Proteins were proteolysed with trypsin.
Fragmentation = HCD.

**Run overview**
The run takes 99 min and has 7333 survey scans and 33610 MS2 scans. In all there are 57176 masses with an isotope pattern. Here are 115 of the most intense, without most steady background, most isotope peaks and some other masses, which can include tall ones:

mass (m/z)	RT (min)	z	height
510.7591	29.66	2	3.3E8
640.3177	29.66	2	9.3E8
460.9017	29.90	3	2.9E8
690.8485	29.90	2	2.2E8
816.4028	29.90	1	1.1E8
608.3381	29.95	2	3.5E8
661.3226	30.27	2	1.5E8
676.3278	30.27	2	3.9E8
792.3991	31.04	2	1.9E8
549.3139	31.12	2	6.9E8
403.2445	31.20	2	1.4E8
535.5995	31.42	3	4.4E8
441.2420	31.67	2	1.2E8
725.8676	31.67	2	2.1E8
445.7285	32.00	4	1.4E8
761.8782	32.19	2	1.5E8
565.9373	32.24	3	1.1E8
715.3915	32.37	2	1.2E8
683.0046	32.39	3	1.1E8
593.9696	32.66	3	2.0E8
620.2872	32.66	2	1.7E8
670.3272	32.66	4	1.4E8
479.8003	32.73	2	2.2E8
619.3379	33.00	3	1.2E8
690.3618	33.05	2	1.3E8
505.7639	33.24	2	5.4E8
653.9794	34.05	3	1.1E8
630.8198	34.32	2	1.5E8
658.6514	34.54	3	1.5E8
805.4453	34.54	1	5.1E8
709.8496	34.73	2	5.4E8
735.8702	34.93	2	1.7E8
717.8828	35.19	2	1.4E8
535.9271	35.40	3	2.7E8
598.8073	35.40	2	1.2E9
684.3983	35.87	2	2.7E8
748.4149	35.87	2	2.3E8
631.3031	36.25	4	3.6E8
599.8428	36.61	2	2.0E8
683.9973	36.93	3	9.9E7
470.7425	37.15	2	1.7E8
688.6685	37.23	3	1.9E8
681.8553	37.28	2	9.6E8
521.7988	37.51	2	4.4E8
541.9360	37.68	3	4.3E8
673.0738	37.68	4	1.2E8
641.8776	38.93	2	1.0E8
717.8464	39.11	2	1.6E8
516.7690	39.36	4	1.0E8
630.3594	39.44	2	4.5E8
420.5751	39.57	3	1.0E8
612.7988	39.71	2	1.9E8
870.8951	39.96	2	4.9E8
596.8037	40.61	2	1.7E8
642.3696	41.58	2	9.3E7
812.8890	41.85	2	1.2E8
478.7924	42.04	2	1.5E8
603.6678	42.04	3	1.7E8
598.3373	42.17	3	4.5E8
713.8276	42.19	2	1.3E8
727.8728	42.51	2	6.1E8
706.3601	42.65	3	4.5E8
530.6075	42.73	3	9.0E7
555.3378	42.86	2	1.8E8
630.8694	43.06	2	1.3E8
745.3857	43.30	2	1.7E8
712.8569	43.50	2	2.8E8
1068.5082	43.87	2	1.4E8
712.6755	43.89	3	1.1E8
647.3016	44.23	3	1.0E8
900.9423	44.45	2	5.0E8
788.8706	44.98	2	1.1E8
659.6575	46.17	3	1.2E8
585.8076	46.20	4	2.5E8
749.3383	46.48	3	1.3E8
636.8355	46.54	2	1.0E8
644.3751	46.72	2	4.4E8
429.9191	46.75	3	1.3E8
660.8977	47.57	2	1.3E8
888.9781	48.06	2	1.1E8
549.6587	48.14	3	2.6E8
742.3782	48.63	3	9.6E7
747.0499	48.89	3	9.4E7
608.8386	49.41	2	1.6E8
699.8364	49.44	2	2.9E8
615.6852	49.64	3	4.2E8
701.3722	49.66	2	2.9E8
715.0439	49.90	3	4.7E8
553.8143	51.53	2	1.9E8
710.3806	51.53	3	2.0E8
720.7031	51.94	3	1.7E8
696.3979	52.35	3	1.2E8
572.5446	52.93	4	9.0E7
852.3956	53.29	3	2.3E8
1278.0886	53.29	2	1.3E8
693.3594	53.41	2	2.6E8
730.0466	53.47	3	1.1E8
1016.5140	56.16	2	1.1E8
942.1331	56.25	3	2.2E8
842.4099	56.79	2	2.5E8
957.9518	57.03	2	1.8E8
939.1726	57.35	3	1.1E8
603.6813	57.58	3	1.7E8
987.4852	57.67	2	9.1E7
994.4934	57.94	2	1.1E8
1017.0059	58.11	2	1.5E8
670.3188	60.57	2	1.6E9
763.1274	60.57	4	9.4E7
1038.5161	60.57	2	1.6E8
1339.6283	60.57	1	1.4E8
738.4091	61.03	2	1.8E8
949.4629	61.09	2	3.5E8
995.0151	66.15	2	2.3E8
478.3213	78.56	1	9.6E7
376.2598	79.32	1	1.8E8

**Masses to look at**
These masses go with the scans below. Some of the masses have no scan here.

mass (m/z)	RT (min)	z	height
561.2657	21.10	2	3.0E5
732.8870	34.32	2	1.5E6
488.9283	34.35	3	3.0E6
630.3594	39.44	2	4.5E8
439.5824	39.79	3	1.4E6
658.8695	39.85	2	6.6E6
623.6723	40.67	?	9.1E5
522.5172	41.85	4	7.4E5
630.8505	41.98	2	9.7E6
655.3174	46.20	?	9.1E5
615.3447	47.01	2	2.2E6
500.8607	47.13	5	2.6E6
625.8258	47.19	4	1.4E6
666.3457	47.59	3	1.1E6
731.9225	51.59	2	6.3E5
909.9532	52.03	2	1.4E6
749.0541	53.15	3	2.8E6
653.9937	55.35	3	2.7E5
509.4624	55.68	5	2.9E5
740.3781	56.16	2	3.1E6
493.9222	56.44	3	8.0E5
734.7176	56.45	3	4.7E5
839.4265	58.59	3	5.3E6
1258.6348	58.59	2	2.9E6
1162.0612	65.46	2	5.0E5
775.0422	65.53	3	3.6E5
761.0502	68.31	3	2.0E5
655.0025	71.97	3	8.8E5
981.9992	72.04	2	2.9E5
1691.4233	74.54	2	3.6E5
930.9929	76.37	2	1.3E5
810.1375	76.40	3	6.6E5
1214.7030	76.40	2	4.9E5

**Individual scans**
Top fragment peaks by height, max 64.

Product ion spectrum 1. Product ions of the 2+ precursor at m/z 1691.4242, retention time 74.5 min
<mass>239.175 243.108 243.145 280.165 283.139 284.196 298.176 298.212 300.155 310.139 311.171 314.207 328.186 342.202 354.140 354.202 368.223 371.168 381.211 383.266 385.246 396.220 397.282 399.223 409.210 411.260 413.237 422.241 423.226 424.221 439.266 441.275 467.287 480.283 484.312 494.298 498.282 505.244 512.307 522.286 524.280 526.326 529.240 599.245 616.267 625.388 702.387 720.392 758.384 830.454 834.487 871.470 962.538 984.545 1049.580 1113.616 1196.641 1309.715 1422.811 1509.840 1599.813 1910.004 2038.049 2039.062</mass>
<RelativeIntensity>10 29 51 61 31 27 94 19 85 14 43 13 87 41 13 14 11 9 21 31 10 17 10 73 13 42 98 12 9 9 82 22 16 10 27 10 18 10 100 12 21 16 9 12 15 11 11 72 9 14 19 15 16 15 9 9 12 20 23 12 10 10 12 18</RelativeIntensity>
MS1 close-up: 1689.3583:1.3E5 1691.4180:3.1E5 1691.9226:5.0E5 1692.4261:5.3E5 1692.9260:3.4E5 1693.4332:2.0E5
Rank 1: VLDLAIPVNKPGQLQSFLLSGTQNQPSLLSGF, toss-up
Marked peaks: y_3 +SGF 310.139, y_4 +L 423.226, y_7 +PSL 720.392, b_3 +VLD 328.186, b_4 +L 441.275, b_5 +A 512.307, b_6 +I 625.388, y_7-H2O 702.387, b_5-H2O 494.298, a_5 484.312, int PSL-H2O 280.165, int PGQ 283.139, int PSL 298.176, int LAI 298.212, int DLA 300.155, int PVN 311.171, int LLS 314.207, int LDL 342.202, int QNQ 371.168, int PSLL 411.260, int LDLA 413.237, int PVNK 439.266, int PGQLQ 524.280

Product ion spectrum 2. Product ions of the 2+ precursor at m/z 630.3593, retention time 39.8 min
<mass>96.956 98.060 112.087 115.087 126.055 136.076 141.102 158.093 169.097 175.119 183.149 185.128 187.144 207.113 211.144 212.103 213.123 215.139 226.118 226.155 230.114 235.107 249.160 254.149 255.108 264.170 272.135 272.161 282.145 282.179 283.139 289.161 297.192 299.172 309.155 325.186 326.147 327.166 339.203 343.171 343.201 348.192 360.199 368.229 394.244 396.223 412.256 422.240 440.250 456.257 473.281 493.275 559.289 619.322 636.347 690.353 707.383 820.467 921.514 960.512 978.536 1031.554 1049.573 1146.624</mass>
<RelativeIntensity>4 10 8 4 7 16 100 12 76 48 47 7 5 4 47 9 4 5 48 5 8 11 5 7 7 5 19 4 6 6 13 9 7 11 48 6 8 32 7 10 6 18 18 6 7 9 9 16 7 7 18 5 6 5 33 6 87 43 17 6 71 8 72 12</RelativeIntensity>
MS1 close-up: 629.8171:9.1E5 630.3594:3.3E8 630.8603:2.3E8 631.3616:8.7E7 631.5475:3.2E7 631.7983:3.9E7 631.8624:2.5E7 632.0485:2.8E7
Rank 1: LPAGTIAYLANR, near certain
Marked peaks: y_1 +R 175.119, y_2 +N 289.161, y_3 +A 360.199, y_4 +L 473.281, y_5 +Y 636.347, y_6 +A 707.383, y_7 +I 820.467, y_8 +T 921.514, y_9 +G 978.536, y_10 +A 1049.573, y_11 +P 1146.624, b_2 +LP 211.144, b_3 +A 282.179, b_4 +G 339.203, b_5 +T 440.250, y_1-NH3 158.093, y_2-NH3 272.135, y_3-NH3 343.171, y_4-NH3 456.257, y_5-NH3 619.322, y_6-NH3 690.353, y_10-H2O 1031.554, b_3-H2O 264.170, b_5-H2O 422.240, a_2 183.149, a_5 412.256, int PA-CO 141.102, int PA 169.097, int IA 185.128, int TI-CO 187.144, int AY-CO 207.113, int AGT-H2O 212.103, int TI 215.139, int PAG 226.118, int AGT 230.114, int AY 235.107, int GTI-H2O 254.149, int GTI 272.161, int LAN 299.172, int PAGT 327.166, int IAY 348.192, Imm-R-NH3 112.087, Imm-Y 136.076

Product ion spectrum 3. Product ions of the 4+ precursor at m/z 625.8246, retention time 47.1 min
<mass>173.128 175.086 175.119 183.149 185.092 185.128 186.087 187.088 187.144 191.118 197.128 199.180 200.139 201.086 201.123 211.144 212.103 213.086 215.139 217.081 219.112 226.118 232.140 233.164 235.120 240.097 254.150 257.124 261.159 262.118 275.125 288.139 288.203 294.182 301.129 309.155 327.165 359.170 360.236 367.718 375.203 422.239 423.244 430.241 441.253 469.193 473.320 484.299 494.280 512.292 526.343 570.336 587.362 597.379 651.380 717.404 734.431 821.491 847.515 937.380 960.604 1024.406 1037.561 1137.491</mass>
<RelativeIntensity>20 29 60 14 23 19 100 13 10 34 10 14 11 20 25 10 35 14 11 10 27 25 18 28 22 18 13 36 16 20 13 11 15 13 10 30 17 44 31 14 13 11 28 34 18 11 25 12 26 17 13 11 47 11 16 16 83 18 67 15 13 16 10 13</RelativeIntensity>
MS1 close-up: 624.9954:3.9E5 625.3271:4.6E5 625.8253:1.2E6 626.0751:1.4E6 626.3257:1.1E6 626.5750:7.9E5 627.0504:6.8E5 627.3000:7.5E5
Rank 1: ANAFLSPHHYDSEAILFNIKGR, very likely
Marked peaks: y_1 +R 175.119, y_2 +G 232.140, y_3 +K 360.236, y_4 +I 473.320, y_5 +N 587.362, y_5^2+ 294.182, y_6 +F 734.431, y_6^2+ 367.718, y_7 +L 847.515, y_8 +I 960.604, b_2 +AN 186.087, b_3 +A 257.124, y_5-NH3 570.336, y_6-NH3 717.404, b_3-NH3 240.097, int LFN 375.203

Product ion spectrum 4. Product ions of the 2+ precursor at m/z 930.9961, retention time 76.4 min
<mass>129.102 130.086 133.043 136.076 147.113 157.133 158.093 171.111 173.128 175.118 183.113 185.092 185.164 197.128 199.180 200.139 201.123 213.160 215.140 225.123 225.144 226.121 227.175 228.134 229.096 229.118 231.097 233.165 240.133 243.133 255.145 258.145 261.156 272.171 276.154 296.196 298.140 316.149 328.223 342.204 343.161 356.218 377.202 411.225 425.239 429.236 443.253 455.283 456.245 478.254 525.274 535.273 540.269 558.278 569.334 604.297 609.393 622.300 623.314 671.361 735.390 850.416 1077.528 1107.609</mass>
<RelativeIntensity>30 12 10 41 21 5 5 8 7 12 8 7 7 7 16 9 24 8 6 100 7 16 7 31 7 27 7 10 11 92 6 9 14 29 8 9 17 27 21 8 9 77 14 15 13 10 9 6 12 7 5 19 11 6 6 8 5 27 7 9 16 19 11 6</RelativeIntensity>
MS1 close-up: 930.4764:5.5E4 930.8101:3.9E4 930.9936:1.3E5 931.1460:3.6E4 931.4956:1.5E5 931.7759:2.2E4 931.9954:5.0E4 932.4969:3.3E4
Rank 1: [Acetyl]-SLLSDLINLDLSGTTEK, near certain
Marked peaks: y_1 +K 147.113, y_2 +E 276.154, y_3 +T 377.202, y_4 +T 478.254, y_5 +G 535.273, y_6 +S 622.300, y_7 +L 735.390, y_8 +D 850.416, y_10 +NL 1077.528, b_2 +[Acetyl]-SL 243.133, b_3 +L 356.218, b_4 +S 443.253, b_5 +D 558.278, b_6 +L 671.361, y_1-H2O 129.102, y_1-NH3 130.086, y_2-H2O 258.145, y_6-H2O 604.297, b_2-H2O 225.123, b_4-H2O 425.239, b_5-H2O 540.269, a_2 215.140, a_3 328.223, int LS-CO 173.128, int LS-H2O 183.113, int LL-CO 199.180, int IN-CO 200.139, int LS 201.123, int LL 227.175, int IN 228.134, int DL 229.118, int TE 231.097, int LSD-H2O 298.140, int LSD 316.149, int DLI 342.204, int NLD 343.161, int LLSD 429.236, int DLIN 456.245

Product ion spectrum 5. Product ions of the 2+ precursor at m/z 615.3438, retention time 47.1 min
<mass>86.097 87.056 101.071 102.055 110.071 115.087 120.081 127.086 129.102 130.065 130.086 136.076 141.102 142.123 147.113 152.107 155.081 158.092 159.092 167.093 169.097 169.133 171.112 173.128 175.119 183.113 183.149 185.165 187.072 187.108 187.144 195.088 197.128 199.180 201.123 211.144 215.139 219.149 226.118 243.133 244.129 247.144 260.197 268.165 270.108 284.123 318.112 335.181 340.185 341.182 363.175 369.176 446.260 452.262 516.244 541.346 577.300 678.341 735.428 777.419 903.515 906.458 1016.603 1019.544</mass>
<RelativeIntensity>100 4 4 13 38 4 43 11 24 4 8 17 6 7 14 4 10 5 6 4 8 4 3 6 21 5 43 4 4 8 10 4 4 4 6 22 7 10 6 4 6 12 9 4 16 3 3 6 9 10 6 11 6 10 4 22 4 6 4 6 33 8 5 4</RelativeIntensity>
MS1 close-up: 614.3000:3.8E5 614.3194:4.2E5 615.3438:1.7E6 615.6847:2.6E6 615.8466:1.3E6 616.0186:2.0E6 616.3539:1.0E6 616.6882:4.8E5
Rank 1: LPIEVTMGELK, near certain
Marked peaks: y_1 +K 147.113, y_2 +L 260.197, y_4 +GE 446.260, y_5 +M 577.300, y_7 +VT 777.419, y_8 +E 906.458, y_9 +I 1019.544, b_2 +LP 211.144, y_1-H2O 129.102, y_1-NH3 130.086, a_2 183.149, int MGE 318.112, int PIE 340.185, Imm-L/I 86.097, Imm-E 102.055
Probably co-isolated: LTPGDVFVIPAGHPVAVR [z=3] - y_1 175.119, b_2 215.139, y_5 541.346, y_7 735.428, y_9 903.515, y_10 1016.603

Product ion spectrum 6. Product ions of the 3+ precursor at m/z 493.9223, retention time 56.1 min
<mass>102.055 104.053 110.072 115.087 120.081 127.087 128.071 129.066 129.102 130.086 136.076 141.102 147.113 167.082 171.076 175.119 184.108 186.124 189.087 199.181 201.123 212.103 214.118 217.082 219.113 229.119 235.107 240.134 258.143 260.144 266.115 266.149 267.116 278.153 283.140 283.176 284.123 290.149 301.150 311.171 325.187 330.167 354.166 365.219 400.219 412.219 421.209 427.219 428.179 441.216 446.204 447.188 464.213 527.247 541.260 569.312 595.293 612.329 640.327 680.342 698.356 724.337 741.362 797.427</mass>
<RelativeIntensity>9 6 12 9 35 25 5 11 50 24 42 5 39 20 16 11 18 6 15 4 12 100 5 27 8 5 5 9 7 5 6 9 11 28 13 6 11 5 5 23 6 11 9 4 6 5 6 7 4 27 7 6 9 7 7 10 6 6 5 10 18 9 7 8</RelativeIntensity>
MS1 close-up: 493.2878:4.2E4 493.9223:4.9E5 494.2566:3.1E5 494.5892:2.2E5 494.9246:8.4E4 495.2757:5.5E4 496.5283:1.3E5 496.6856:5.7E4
Rank 1: TDLPNVVEK[Carbamyl]YMK, toss-up
Marked peaks: y_1 +K 147.113, y_2 +M 278.153, y_3 +Y 441.216, y_5 +EK[Carbamyl] 741.362, b_2 +TD 217.082, b_3 +L 330.167, b_4 +P 427.219, b_5 +N 541.260, b_6 +V 640.327, y_1-H2O 129.102, y_1-NH3 130.086, y_2-H2O 260.144, y_4-NH3 595.293, y_5-NH3 724.337, a_2 189.087, int PNV 311.171, int LPN 325.187, int VEK[Carbamyl] 400.219, int EK[Carbamyl]Y-H2O 446.204, int EK[Carbamyl]Y 464.213, Imm-E 102.055, Imm-M 104.053, Imm-Y 136.076

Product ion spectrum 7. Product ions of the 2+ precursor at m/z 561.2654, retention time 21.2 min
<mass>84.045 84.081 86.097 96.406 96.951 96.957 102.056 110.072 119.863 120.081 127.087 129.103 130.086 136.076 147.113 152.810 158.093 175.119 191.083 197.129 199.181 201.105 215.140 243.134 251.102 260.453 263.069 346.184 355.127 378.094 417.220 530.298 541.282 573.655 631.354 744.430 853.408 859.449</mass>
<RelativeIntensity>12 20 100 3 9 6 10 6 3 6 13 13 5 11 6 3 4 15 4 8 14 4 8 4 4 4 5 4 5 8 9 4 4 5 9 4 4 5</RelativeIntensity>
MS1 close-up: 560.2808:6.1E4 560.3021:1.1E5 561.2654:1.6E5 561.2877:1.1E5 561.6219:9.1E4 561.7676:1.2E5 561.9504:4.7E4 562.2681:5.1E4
Rank 1: M[Oxidation]DDLTIAGGGR, near certain
Marked peaks: y_1 +R 175.119, y_4 +GGG 346.184, y_5 +A 417.220, y_6 +I 530.298, y_7 +T 631.354, y_8 +L 744.430, y_9 +D 859.449, b_2 +M[Oxidation]D 263.069, b_3 +D 378.094, y_1-NH3 158.093, int LT-H2O 197.129, int LT 215.140, Imm-L/I 86.097

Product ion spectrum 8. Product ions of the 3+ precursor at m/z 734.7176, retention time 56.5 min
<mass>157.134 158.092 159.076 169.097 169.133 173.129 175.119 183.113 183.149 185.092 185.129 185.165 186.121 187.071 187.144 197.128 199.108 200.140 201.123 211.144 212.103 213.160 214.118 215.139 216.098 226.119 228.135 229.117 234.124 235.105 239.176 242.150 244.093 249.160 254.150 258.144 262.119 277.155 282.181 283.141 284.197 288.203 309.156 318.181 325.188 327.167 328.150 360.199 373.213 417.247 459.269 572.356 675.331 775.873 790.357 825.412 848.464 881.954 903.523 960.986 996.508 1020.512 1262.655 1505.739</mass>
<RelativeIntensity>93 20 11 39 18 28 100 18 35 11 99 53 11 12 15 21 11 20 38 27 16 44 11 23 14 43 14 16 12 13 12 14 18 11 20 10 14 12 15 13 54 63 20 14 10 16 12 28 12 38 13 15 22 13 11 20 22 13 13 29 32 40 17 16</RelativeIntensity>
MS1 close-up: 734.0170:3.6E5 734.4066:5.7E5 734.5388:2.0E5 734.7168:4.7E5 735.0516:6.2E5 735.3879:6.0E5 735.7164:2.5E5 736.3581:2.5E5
Rank 1: LPAGTIVYLVNRDDE[Methyl]DELR, toss-up; alternatively LPAGTIVYLVNRDDED[Methyl]ELR, long shot
Localization is not certain.
Marked peaks, assuming the first: y_1 +R 175.119, y_2 +L 288.203, y_3 +E 417.247, y_5 +E[Methyl]D 675.331, y_6 +D 790.357, y_12^2+ 775.873, y_13^2+ +V 825.412, y_14^2+ +I 881.954, y_16^2+ +GT 960.986, y_17^2+ +A 996.508, b_2 +LP 211.144, b_3 +A 282.181, y_1-NH3 158.092, a_2 183.149, int PAG 226.119, int PAGT 327.167

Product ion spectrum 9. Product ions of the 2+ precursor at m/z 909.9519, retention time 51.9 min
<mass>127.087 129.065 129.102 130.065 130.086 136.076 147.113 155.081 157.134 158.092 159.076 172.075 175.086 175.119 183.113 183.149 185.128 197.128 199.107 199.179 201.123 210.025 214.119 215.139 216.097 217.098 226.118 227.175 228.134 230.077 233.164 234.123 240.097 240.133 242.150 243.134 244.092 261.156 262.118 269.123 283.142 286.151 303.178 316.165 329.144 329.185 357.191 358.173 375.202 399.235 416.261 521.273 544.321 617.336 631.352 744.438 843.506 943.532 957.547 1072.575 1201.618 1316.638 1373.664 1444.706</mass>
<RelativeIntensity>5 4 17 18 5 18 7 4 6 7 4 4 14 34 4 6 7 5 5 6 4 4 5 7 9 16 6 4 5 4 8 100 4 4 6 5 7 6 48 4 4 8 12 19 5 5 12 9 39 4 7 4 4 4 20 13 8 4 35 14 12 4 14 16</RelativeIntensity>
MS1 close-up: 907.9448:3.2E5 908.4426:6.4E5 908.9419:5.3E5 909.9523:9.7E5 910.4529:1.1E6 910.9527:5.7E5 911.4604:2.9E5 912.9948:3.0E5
Rank 1: NFLAGDEDNVISQIQR, near certain
Marked peaks: y_1 +R 175.119, y_2 +Q 303.178, y_3 +I 416.261, y_4 +Q 544.321, y_5 +S 631.352, y_6 +I 744.438, y_7 +V 843.506, y_8 +N 957.547, y_9 +D 1072.575, y_10 +E 1201.618, y_11 +D 1316.638, y_12 +G 1373.664, y_13 +A 1444.706, b_2 +NF 262.118, b_3 +L 375.202, y_1-NH3 158.092, y_2-NH3 286.151, y_3-NH3 399.235, b_3-H2O 357.191, b_3-NH3 358.173, a_2 234.123, int AG 129.065, int LA-CO 157.134, int IS-H2O 183.113, int LA 185.128, int IS 201.123, int NV 214.119, int SQ 216.097, int DN 230.077, int QI 242.150, int AGD 244.092, int DNV 329.144, int ISQ 329.185

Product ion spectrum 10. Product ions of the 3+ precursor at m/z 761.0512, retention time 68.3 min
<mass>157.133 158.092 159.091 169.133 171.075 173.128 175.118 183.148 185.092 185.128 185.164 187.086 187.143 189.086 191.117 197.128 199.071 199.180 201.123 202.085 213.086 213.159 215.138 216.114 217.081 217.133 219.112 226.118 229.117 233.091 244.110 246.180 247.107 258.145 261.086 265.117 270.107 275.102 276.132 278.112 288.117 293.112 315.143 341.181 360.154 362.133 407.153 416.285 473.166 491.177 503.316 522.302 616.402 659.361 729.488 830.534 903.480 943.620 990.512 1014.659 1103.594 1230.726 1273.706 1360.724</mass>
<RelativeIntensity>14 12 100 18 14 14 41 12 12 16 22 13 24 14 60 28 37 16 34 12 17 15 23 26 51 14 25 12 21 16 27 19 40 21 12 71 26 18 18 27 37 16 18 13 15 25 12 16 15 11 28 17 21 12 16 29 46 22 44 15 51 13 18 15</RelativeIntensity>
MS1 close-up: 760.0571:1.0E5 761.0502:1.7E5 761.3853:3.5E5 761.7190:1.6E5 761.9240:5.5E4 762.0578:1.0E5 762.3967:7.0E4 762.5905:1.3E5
Rank 1: AFGWAATDTSGILSPFHFSIR, near certain
Marked peaks: y_1 +R 175.118, y_4 +FSI 522.302, y_5 +H 659.361, y_7 +PF 903.480, y_8 +S 990.512, y_9 +L 1103.594, y_11 +GI 1273.706, y_12 +S 1360.724, b_2 +AF 219.112, b_3 +G 276.132, y_1-NH3 158.092, a_2 191.117, int SGI 258.145, int ATD-H2O 270.107, int ATD 288.117, int GWA 315.143, Imm-W 159.091

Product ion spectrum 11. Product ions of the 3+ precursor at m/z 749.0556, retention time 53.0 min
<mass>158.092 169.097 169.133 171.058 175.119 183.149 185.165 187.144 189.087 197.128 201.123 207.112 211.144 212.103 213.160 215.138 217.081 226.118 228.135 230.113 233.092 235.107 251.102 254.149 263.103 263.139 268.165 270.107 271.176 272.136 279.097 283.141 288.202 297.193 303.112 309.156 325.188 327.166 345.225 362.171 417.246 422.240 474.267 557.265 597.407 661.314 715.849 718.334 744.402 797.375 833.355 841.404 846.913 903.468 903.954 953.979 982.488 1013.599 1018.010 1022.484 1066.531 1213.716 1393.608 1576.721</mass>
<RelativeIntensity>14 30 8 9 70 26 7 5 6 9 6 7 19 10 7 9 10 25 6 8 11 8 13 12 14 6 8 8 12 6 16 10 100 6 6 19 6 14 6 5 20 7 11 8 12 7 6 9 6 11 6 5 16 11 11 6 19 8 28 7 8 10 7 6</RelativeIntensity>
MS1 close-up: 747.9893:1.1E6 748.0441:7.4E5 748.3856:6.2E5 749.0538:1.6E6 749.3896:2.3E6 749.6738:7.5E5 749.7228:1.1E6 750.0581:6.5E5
Rank 1: LPAGTIVYLVNRDDE[Carbamidomethyl]DELR, long shot; alternatively LPAGTIVYLVNRDDEDE[Carbamidomethyl]LR, long shot; alternatively LPAGTIVYLVNRDD[Carbamidomethyl]EDELR, long shot; alternatively LPAGTIVYLVNRDDED[Carbamidomethyl]ELR, long shot
Localization is not certain.
Marked peaks, assuming the first: y_1 +R 175.119, y_2 +L 288.202, y_3 +E 417.246, y_5 +E[Carbamidomethyl]D 718.334, y_6 +D 833.355, y_11^2+ 715.849, y_12^2+ +Y 797.375, y_13^2+ +V 846.913, y_15^2+ +TI 953.979, y_16^2+ +G 982.488, y_17^2+ +A 1018.010, y_18^2+ +P 1066.531, b_2 +LP 211.144, y_1-NH3 158.092, y_2-NH3 271.176, y_12-NH3 1576.721, b_5-H2O 422.240, a_2 183.149, int PA 169.097, int IV-CO 185.165, int TI-CO 187.144, int TI-H2O 197.128, int AGT-H2O 212.103, int IV 213.160, int TI 215.138, int PAG 226.118, int AGT 230.113, int VY 263.139, int RD 272.136, int PAGT 327.166

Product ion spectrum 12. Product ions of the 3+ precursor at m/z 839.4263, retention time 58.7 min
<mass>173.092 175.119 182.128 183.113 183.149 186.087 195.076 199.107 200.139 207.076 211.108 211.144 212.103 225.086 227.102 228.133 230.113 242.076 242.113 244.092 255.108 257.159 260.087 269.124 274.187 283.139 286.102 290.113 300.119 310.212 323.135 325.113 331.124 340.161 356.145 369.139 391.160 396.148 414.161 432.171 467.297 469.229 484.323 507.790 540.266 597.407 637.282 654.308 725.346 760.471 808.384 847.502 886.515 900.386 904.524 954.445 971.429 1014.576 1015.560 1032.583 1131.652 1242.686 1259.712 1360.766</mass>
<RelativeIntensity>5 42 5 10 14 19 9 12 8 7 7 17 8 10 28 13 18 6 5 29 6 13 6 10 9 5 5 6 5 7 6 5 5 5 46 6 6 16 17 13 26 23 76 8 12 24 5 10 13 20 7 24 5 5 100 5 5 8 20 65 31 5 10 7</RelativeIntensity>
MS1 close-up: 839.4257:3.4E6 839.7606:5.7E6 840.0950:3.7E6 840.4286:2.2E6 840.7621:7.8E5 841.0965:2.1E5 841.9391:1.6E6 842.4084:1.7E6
Rank 1: AGDSTPEELANATQVQGSYLPIVR, near certain
Marked peaks: y_1 +R 175.119, y_2 +V 274.187, y_4 +PI 484.323, y_5 +L 597.407, y_6 +Y 760.471, y_7 +S 847.502, y_8 +G 904.524, y_9 +Q 1032.583, y_10 +V 1131.652, y_11 +Q 1259.712, y_12 +T 1360.766, b_3 +AGD 244.092, b_4 +S 331.124, b_5 +T 432.171, b_9 900.386, b_10 +A 971.429, y_2-NH3 257.159, y_4-NH3 467.297, y_8-H2O 886.515, y_9-H2O 1014.576, y_9-NH3 1015.560, y_9-H2O^2+ 507.790, y_11-NH3 1242.686, b_5-H2O 414.161, int AT 173.092, int LP-CO 183.149, int AN 186.087, int TP 199.107, int QV-CO 200.139, int LP 211.144, int TQ-H2O 212.103, int PE 227.102, int QV 228.133, int TQ 230.113, int GDS-H2O 242.076, int GDS 260.087, int PIV 310.212, int PEE 356.145, int PEEL 469.229, int PEELA 540.266, int PEELAN 654.308

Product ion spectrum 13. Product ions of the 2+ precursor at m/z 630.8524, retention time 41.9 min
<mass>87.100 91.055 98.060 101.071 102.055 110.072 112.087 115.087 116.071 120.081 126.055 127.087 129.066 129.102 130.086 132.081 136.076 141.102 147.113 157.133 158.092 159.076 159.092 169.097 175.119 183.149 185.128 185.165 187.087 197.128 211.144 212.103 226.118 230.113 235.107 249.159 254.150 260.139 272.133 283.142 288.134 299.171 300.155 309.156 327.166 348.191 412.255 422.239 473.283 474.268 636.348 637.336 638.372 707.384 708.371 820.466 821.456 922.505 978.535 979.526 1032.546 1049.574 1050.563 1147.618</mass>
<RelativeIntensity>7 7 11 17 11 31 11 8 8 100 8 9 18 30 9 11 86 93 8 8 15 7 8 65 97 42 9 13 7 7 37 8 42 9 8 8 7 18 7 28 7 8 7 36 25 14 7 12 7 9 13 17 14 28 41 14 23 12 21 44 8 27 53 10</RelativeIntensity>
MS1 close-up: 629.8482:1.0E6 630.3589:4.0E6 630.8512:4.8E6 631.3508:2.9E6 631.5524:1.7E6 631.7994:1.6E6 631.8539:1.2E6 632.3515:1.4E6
Relative to scan 2, this peptide measures about 0.99 Da heavier. The peaks in common include scan 2's b_2 and y_1. Moved by the same mass: that scan's y_4 to 474.268, y_5 to 637.336, y_6 to 708.371, y_7 to 821.456, y_8 to 922.505.
Rank 1: LPAGTIAYLAN[Deamidated]R, very likely
Marked peaks: y_1 +R 175.119, y_4 +LAN[Deamidated] 474.268, y_5 +Y 637.336, y_6 +A 708.371, y_7 +I 821.456, y_8 +T 922.505, y_9 +G 979.526, y_10 +A 1050.563, y_11 +P 1147.618, b_2 +LP 211.144, y_1-NH3 158.092, y_10-H2O 1032.546, b_5-H2O 422.239, a_2 183.149, int AGT-H2O 212.103, int PAG 226.118, int AGT 230.113, int LAN[Deamidated] 300.155, int PAGT 327.166, int IAY 348.191, Imm-R-NH3 112.087, Imm-Y 136.076

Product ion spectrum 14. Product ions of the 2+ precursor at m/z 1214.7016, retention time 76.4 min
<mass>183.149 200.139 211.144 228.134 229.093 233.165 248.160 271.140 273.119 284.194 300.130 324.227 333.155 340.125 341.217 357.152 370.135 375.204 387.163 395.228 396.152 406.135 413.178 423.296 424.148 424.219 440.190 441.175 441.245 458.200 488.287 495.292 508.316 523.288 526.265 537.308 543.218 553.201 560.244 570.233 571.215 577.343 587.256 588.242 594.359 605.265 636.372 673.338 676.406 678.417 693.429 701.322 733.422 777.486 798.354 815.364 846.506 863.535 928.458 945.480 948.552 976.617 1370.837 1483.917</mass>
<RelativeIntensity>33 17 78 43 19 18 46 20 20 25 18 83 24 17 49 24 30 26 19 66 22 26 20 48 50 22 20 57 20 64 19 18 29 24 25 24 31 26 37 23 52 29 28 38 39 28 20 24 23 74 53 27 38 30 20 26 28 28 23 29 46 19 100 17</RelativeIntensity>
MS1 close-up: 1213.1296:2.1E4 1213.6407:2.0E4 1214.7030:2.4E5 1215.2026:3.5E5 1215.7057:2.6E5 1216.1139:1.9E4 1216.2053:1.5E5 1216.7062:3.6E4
Rank 1: TGNNAFINLIPLLVGNVGLIFTK, toss-up; alternatively TGNNAFLNLIPLLVGNVGLIFTK, toss-up
Mass alone cannot separate the I and L versions.
Marked peaks, assuming the first: y_2 +TK 248.160, y_3 +F 395.228, y_4 +I 508.316, y_6 +GL 678.417, y_7 +V 777.486, y_9 +GN 948.552, y_13 1370.837, y_14 +I 1483.917, b_3 +TGN 273.119, b_4 +N 387.163, b_5 +A 458.200, b_6 +F 605.265, b_9 +INL 945.480, b_4-NH3 370.135, b_5-H2O 440.190, b_5-NH3 441.175, b_6-H2O 587.256, b_6-NH3 588.242, b_7-NH3 701.322, b_8-NH3 815.364, b_9-NH3 928.458, int VGN 271.140, int GLI 284.194, int NNA 300.130, int LIP 324.227, int NAF 333.155, int INL 341.217, int GNNA 357.152, int FIN 375.204, int PLLV 423.296, int FINL 488.287, int PLLVGN 594.359

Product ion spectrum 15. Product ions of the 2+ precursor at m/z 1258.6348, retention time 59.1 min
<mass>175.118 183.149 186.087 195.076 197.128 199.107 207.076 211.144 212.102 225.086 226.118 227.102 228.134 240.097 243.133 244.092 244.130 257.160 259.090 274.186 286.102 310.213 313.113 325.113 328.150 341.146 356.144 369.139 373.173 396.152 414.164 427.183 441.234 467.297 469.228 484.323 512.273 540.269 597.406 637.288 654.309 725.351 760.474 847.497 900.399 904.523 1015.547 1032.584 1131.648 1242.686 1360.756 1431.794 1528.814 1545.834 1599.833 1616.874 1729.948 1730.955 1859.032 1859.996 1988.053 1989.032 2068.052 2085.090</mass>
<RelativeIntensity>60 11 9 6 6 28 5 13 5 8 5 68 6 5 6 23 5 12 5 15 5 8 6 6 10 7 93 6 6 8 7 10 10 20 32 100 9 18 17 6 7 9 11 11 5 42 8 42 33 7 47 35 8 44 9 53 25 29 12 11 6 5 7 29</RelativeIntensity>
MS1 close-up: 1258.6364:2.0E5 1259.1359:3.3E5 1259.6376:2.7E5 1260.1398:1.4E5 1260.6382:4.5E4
The same neutral mass as scan 12, at another charge and at about the same time. The peaks in common include that scan's y_4, y_5, y_6, y_7, y_8, y_9, y_10 and y_12.
Rank 1: AGDSTPEELANATQVQGSYLPIVR, near certain
Marked peaks: y_1 +R 175.118, y_2 +V 274.186, y_4 +PI 484.323, y_5 +L 597.406, y_6 +Y 760.474, y_7 +S 847.497, y_8 +G 904.523, y_9 +Q 1032.584, y_10 +V 1131.648, y_12 +TQ 1360.756, y_13 +A 1431.794, y_14 +N 1545.834, y_15 +A 1616.874, y_16 +L 1729.948, y_18 +EE 1988.053, y_19 +P 2085.090, b_3 +AGD 244.092, b_9 900.399, y_2-NH3 257.160, y_4-NH3 467.297, y_9-NH3 1015.547, y_11-NH3 1242.686, y_14-NH3 1528.814, y_15-NH3 1599.833, y_19-NH3 2068.052, b_4-H2O 313.113, b_5-H2O 414.164, int LP-CO 183.149, int AN 186.087, int TP 199.107, int LP 211.144, int PE 227.102, int QV 228.134, int EL 243.133, int EE 259.090, int PIV 310.213, int TPE 328.150, int PEE 356.144, int PEEL 469.228, int PEELA 540.269, int PEELAN 654.309, y_16 iso1 1730.955

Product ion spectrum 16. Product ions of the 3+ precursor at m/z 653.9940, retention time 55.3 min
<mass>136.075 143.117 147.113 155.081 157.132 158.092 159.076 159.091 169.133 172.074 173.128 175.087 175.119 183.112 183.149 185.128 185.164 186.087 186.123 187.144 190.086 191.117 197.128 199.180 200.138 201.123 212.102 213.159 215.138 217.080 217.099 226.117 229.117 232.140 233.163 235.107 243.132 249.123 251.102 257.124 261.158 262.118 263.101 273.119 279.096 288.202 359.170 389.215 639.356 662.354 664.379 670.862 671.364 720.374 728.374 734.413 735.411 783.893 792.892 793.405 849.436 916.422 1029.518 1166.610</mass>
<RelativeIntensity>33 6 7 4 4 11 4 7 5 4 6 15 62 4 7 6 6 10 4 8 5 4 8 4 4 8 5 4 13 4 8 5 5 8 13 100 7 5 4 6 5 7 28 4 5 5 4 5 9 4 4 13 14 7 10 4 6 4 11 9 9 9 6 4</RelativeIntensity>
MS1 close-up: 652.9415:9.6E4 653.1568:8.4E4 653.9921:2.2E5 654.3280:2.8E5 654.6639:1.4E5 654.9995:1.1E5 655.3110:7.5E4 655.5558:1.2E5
Rank 1: DFLEDAFNVNRHIVDR, very likely
Marked peaks: y_1 +R 175.119, y_3 +VD 389.215, y_5 +HI 639.356, y_11^2+ 670.862, y_12^2+ +D 728.374, y_13^2+ +E 792.892, y_14^2+ +L 849.436, b_2 +DF 263.101, y_1-NH3 158.092, y_2-NH3 273.119, y_11-NH3^2+ 662.354, y_13-H2O^2+ 783.893, a_2 235.107, int IV-CO 185.164, int IV 213.159, int LE-CO 215.138, int FL-CO 233.163, int LE 243.132, int FL 261.158, int FN 262.118, y_11^2+ iso1 671.364

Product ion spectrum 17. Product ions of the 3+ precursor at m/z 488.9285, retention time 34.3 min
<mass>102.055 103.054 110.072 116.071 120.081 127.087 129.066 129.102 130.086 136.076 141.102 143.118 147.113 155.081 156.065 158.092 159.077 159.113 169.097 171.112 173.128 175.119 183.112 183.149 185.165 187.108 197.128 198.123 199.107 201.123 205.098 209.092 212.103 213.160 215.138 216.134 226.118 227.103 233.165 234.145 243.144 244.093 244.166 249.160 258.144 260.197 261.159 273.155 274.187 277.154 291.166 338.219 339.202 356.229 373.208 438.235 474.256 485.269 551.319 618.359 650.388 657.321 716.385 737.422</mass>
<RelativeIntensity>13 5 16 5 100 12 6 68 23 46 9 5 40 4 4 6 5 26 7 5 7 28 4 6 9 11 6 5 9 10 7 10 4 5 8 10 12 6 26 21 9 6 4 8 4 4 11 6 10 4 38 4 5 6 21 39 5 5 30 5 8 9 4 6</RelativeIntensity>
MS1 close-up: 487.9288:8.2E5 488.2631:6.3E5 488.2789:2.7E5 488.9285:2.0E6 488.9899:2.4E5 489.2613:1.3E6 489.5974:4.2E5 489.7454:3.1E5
Rank 1: NKLEGDASVLFGSK, near certain
Marked peaks: y_1 +K 147.113, y_2 +S 234.145, y_3 +G 291.166, y_4 +F 438.235, y_5 +L 551.319, y_6 +V 650.388, y_7 +S 737.422, b_2 +NK 243.144, b_3 +L 356.229, b_4 +E 485.269, b_6 +GD 657.321, y_1-H2O 129.102, y_1-NH3 130.086, y_2-H2O 216.134, y_3-H2O 273.155, b_2-NH3 226.118, b_3-H2O 338.219, b_3-NH3 339.202, int AS 159.077, int SV-CO 159.113, int SV-H2O 169.097, int VL-CO 185.165, int SV 187.108, int FG 205.098, int VL 213.160, int LF-CO 233.165, int GDA 244.093, int ASV 258.144, int LF 261.159, Imm-E 102.055, Imm-F 120.081

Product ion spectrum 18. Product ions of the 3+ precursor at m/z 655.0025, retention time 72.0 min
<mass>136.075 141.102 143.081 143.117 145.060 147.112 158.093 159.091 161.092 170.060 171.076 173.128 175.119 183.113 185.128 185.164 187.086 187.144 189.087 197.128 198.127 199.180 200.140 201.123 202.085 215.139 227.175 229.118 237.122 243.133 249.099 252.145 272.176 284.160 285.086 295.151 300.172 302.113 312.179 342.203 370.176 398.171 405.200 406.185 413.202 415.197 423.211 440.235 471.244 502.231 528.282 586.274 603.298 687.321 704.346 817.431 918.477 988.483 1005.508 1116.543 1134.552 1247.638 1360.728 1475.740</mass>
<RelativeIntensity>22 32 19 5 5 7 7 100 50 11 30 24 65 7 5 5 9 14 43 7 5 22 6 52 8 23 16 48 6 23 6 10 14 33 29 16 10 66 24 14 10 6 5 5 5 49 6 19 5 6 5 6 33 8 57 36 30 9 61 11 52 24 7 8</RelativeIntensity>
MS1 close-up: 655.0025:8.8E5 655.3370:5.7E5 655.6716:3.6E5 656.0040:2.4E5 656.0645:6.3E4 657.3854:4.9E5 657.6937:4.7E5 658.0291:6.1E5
Rank 1: TSLWDLLESTLTYQHR, near certain
Marked peaks: y_1 +R 175.119, y_2 +H 312.179, y_3 +Q 440.235, y_4 +Y 603.298, y_5 +T 704.346, y_6 +L 817.431, y_7 +T 918.477, y_8 +S 1005.508, y_9 +E 1134.552, y_10 +L 1247.638, y_11 +L 1360.728, y_12 +D 1475.740, b_2 +TS 189.087, y_1-NH3 158.093, y_2-NH3 295.151, y_3-NH3 423.211, y_4-NH3 586.274, y_5-NH3 687.321, y_8-NH3 988.483, y_9-H2O 1116.543, b_2-H2O 171.076, b_3-H2O 284.160, a_2 161.092, int SL-CO 173.128, int SL-H2O 183.113, int TL-CO 187.144, int TL-H2O 197.128, int LL-CO 199.180, int SL 201.123, int TL 215.139, int LL 227.175, int DL 229.118, int LE 243.133, int LW-CO 272.176, int LW 300.172, int WD 302.113, int DLL 342.203, int LWD 415.197, int DLLE 471.244, int SLWD 502.231, int LWDL 528.282, Imm-Y 136.075, Imm-W 159.091

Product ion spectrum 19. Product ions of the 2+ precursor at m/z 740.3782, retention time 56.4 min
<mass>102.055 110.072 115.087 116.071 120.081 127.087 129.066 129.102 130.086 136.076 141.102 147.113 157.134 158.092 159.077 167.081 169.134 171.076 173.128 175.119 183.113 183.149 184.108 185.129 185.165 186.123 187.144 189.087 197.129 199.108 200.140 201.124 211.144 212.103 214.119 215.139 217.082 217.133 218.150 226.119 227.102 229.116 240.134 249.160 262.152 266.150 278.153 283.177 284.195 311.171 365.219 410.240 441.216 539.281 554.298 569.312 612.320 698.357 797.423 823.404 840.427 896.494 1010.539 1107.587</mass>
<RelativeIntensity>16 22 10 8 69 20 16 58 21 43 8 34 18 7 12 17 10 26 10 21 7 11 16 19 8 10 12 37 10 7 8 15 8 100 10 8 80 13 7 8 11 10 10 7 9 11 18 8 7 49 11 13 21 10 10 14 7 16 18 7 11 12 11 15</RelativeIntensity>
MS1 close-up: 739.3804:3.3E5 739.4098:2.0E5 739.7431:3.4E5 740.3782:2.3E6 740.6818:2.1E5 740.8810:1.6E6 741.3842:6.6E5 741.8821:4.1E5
Rank 1: none found

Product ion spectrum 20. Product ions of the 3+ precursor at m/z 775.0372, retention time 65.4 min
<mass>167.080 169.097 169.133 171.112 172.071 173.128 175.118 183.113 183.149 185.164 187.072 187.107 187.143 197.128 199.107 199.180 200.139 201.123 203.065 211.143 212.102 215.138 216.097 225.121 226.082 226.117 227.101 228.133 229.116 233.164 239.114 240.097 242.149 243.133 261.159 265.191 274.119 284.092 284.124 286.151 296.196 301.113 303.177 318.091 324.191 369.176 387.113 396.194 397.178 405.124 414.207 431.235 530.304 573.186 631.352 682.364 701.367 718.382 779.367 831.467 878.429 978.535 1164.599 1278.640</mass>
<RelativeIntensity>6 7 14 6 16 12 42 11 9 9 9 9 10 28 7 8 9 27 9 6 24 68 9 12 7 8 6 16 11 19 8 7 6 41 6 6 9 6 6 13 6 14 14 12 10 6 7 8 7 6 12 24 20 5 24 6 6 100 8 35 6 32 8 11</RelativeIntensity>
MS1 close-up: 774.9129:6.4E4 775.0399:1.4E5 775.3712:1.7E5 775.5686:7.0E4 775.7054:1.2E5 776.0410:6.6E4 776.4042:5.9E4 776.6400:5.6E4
Rank 1: ELVSDDSWLNGEFISTVQQR, very likely
Marked peaks: y_1 +R 175.118, y_2 +Q 303.177, y_3 +Q 431.235, y_4 +V 530.304, y_5 +T 631.352, y_6 +S 718.382, y_7 +I 831.467, y_8 +F 978.535, y_10 +GE 1164.599, y_11 +N 1278.640, b_2 +EL 243.133, y_2-NH3 286.151, y_3-NH3 414.207, b_2-H2O 225.121, b_3-H2O 324.191, a_2 215.138, int VS-H2O 169.097, int NG 172.071, int IS-CO 173.128, int IS-H2O 183.113, int GE 187.072, int VS 187.107, int LN-CO 200.139, int IS 201.123, int SD 203.065, int LN 228.133, int FI-CO 233.164, int FI 261.159, int SW 274.119, int NGE 301.113, int SDD 318.091, int SDDS 405.124

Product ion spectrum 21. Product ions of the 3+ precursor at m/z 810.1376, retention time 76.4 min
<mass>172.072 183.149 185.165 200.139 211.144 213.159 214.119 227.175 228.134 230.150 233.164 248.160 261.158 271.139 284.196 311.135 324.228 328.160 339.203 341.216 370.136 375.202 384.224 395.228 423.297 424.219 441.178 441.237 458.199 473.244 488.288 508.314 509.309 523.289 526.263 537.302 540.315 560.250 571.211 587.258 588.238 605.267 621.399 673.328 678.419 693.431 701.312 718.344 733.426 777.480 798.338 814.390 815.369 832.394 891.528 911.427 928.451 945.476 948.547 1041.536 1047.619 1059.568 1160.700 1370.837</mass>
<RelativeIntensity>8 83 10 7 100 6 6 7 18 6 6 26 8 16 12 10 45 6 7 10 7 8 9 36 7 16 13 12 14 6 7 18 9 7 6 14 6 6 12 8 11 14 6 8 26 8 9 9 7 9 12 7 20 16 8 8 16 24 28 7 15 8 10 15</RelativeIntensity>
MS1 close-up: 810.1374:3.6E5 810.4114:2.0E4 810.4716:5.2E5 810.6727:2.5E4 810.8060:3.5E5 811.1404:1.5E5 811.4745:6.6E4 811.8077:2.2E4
Rank 1: TGNNAFINLIPLLVGNVGLIFTK, toss-up; alternatively TGNNAFLNLIPLLVGNVGLIFTK, toss-up
Mass alone cannot separate the I and L versions.
Marked peaks, assuming the first: y_2 +TK 248.160, y_3 +F 395.228, y_4 +I 508.314, y_5 +L 621.399, y_6 +G 678.419, y_7 +V 777.480, y_8 +N 891.528, y_9 +G 948.547, y_10 +V 1047.619, y_11 +L 1160.700, y_13 +PL 1370.837, b_5 458.199, b_6 +F 605.267, b_7 +I 718.344, b_8 +N 832.394, b_9 +L 945.476, y_2-H2O 230.150, b_4-NH3 370.136, b_6-H2O 587.258, b_6-NH3 588.238, b_8-H2O 814.390, b_8-NH3 815.369, b_9-NH3 928.451, b_10-NH3 1041.536, int GN 172.072, int IP-CO 183.149, int LV-CO 185.165, int IN-CO 200.139, int IP 211.144, int LV 213.159, int NV 214.119, int LI 227.175, int IN 228.134, int FI-CO 233.164, int FI 261.158, int VGN 271.139, int GLI 284.196, int LIP 324.228, int GNVG 328.160, int INL 341.216, int FIN 375.202, int LVGN 384.224, int PLLV 423.297, int FINL 488.288

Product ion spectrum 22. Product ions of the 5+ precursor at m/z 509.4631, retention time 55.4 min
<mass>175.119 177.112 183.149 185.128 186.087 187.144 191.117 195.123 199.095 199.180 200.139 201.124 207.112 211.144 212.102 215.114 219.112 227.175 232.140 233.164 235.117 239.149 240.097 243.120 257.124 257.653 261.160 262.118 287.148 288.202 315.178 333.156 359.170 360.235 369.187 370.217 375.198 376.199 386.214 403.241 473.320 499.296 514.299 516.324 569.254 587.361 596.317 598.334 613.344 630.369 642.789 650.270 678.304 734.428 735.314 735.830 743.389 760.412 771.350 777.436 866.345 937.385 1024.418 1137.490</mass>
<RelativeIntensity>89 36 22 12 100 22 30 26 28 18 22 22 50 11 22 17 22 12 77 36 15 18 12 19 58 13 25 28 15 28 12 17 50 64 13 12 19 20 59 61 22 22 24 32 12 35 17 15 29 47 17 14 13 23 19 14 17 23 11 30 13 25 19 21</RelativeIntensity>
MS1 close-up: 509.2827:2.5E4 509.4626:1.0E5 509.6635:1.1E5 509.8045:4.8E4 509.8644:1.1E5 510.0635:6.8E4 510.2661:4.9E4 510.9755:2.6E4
Rank 1: ANAFLSPHHYDSEAILFNIK[Carbamyl]GR, toss-up
Marked peaks: y_1 +R 175.119, y_2 +G 232.140, y_3 +K[Carbamyl] 403.241, y_4 +I 516.324, y_5 +N 630.369, y_6 +F 777.436, b_2 +AN 186.087, b_3 +A 257.124, y_2-NH3 215.114, y_3-NH3 386.214, y_4-NH3 499.296, y_5-NH3 613.344, y_6-NH3 760.412, b_3-NH3 240.097, int NAF 333.156, int PHHYD 650.270

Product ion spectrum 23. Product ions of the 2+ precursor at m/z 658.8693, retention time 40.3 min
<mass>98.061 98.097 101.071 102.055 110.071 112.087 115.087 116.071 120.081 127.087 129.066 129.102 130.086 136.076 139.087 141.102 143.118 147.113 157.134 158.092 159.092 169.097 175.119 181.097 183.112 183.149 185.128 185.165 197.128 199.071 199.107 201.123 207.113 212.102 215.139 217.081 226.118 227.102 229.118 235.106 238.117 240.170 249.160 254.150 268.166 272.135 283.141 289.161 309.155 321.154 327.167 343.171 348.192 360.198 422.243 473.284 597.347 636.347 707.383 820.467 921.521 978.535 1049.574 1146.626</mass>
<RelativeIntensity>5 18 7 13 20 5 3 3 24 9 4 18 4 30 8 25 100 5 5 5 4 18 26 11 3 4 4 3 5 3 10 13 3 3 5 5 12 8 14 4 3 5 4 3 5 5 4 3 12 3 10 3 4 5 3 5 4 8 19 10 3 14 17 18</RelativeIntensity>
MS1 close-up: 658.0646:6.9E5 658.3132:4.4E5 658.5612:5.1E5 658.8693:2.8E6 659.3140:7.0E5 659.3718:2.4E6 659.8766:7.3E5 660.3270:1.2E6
Relative to scan 2, this peptide measures about 57.02 Da heavier. Shared peaks include that scan's y_4, y_5, y_6, y_7, y_8, y_9, y_10 and y_11. Shifted by that mass: scan 2's b_2 to 268.166.
Rank 1: [Carbamidomethyl]-LPAGTIAYLANR, very likely
Marked peaks: y_1 +R 175.119, y_2 +N 289.161, y_3 +A 360.198, y_4 +L 473.284, y_5 +Y 636.347, y_6 +A 707.383, y_7 +I 820.467, y_8 +T 921.521, y_9 +G 978.535, y_10 +A 1049.574, y_11 +P 1146.626, b_2 +[Carbamidomethyl]-LP 268.166, y_1-NH3 158.092, y_2-NH3 272.135, y_3-NH3 343.171, a_1 143.118, a_2 240.170, int AG-CO 101.071, int AG 129.066, int PA-CO 141.102, int IA-CO 157.134, int PA 169.097, int IA 185.128, int TI-H2O 197.128, int AY-CO 207.113, int TI 215.139, int PAG 226.118, int AY 235.106, int PAGT 327.167, int IAY 348.192, Imm-R-NH3 112.087, Imm-Y 136.076

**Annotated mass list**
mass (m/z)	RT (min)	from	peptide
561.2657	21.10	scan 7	M[Oxidation]DDLTIAGGGR
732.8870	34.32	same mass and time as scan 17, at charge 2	NKLEGDASVLFGSK
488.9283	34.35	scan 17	NKLEGDASVLFGSK
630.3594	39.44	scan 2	LPAGTIAYLANR
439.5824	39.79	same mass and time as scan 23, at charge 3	[Carbamidomethyl]-LPAGTIAYLANR
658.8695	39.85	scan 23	[Carbamidomethyl]-LPAGTIAYLANR
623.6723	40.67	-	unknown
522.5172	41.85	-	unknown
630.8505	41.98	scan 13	LPAGTIAYLAN[Deamidated]R
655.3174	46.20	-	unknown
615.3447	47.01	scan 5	LPIEVTMGELK
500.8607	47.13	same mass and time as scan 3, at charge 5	ANAFLSPHHYDSEAILFNIKGR
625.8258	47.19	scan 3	ANAFLSPHHYDSEAILFNIKGR
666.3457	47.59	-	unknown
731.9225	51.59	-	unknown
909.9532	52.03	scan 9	NFLAGDEDNVISQIQR
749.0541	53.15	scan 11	LPAGTIVYLVNRDDE[Carbamidomethyl]DELR (only a guess)
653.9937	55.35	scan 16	DFLEDAFNVNRHIVDR
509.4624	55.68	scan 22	ANAFLSPHHYDSEAILFNIK[Carbamyl]GR (only a guess)
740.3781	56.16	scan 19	unknown
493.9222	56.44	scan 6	TDLPNVVEK[Carbamyl]YMK (uncertain)
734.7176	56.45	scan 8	LPAGTIVYLVNRDDE[Methyl]DELR (site uncertain)
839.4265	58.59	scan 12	AGDSTPEELANATQVQGSYLPIVR
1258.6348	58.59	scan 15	AGDSTPEELANATQVQGSYLPIVR
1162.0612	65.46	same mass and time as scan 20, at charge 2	ELVSDDSWLNGEFISTVQQR
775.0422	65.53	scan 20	ELVSDDSWLNGEFISTVQQR
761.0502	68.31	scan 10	AFGWAATDTSGILSPFHFSIR
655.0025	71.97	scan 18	TSLWDLLESTLTYQHR
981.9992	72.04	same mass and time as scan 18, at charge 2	TSLWDLLESTLTYQHR
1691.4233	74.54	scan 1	VLDLAIPVNKPGQLQSFLLSGTQNQPSLLSGF (uncertain)
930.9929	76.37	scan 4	[Acetyl]-SLLSDLINLDLSGTTEK
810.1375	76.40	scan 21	TGNNAFINLIPLLVGNVGLIFTK (I or L uncertain)
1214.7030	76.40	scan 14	TGNNAFINLIPLLVGNVGLIFTK (I or L uncertain)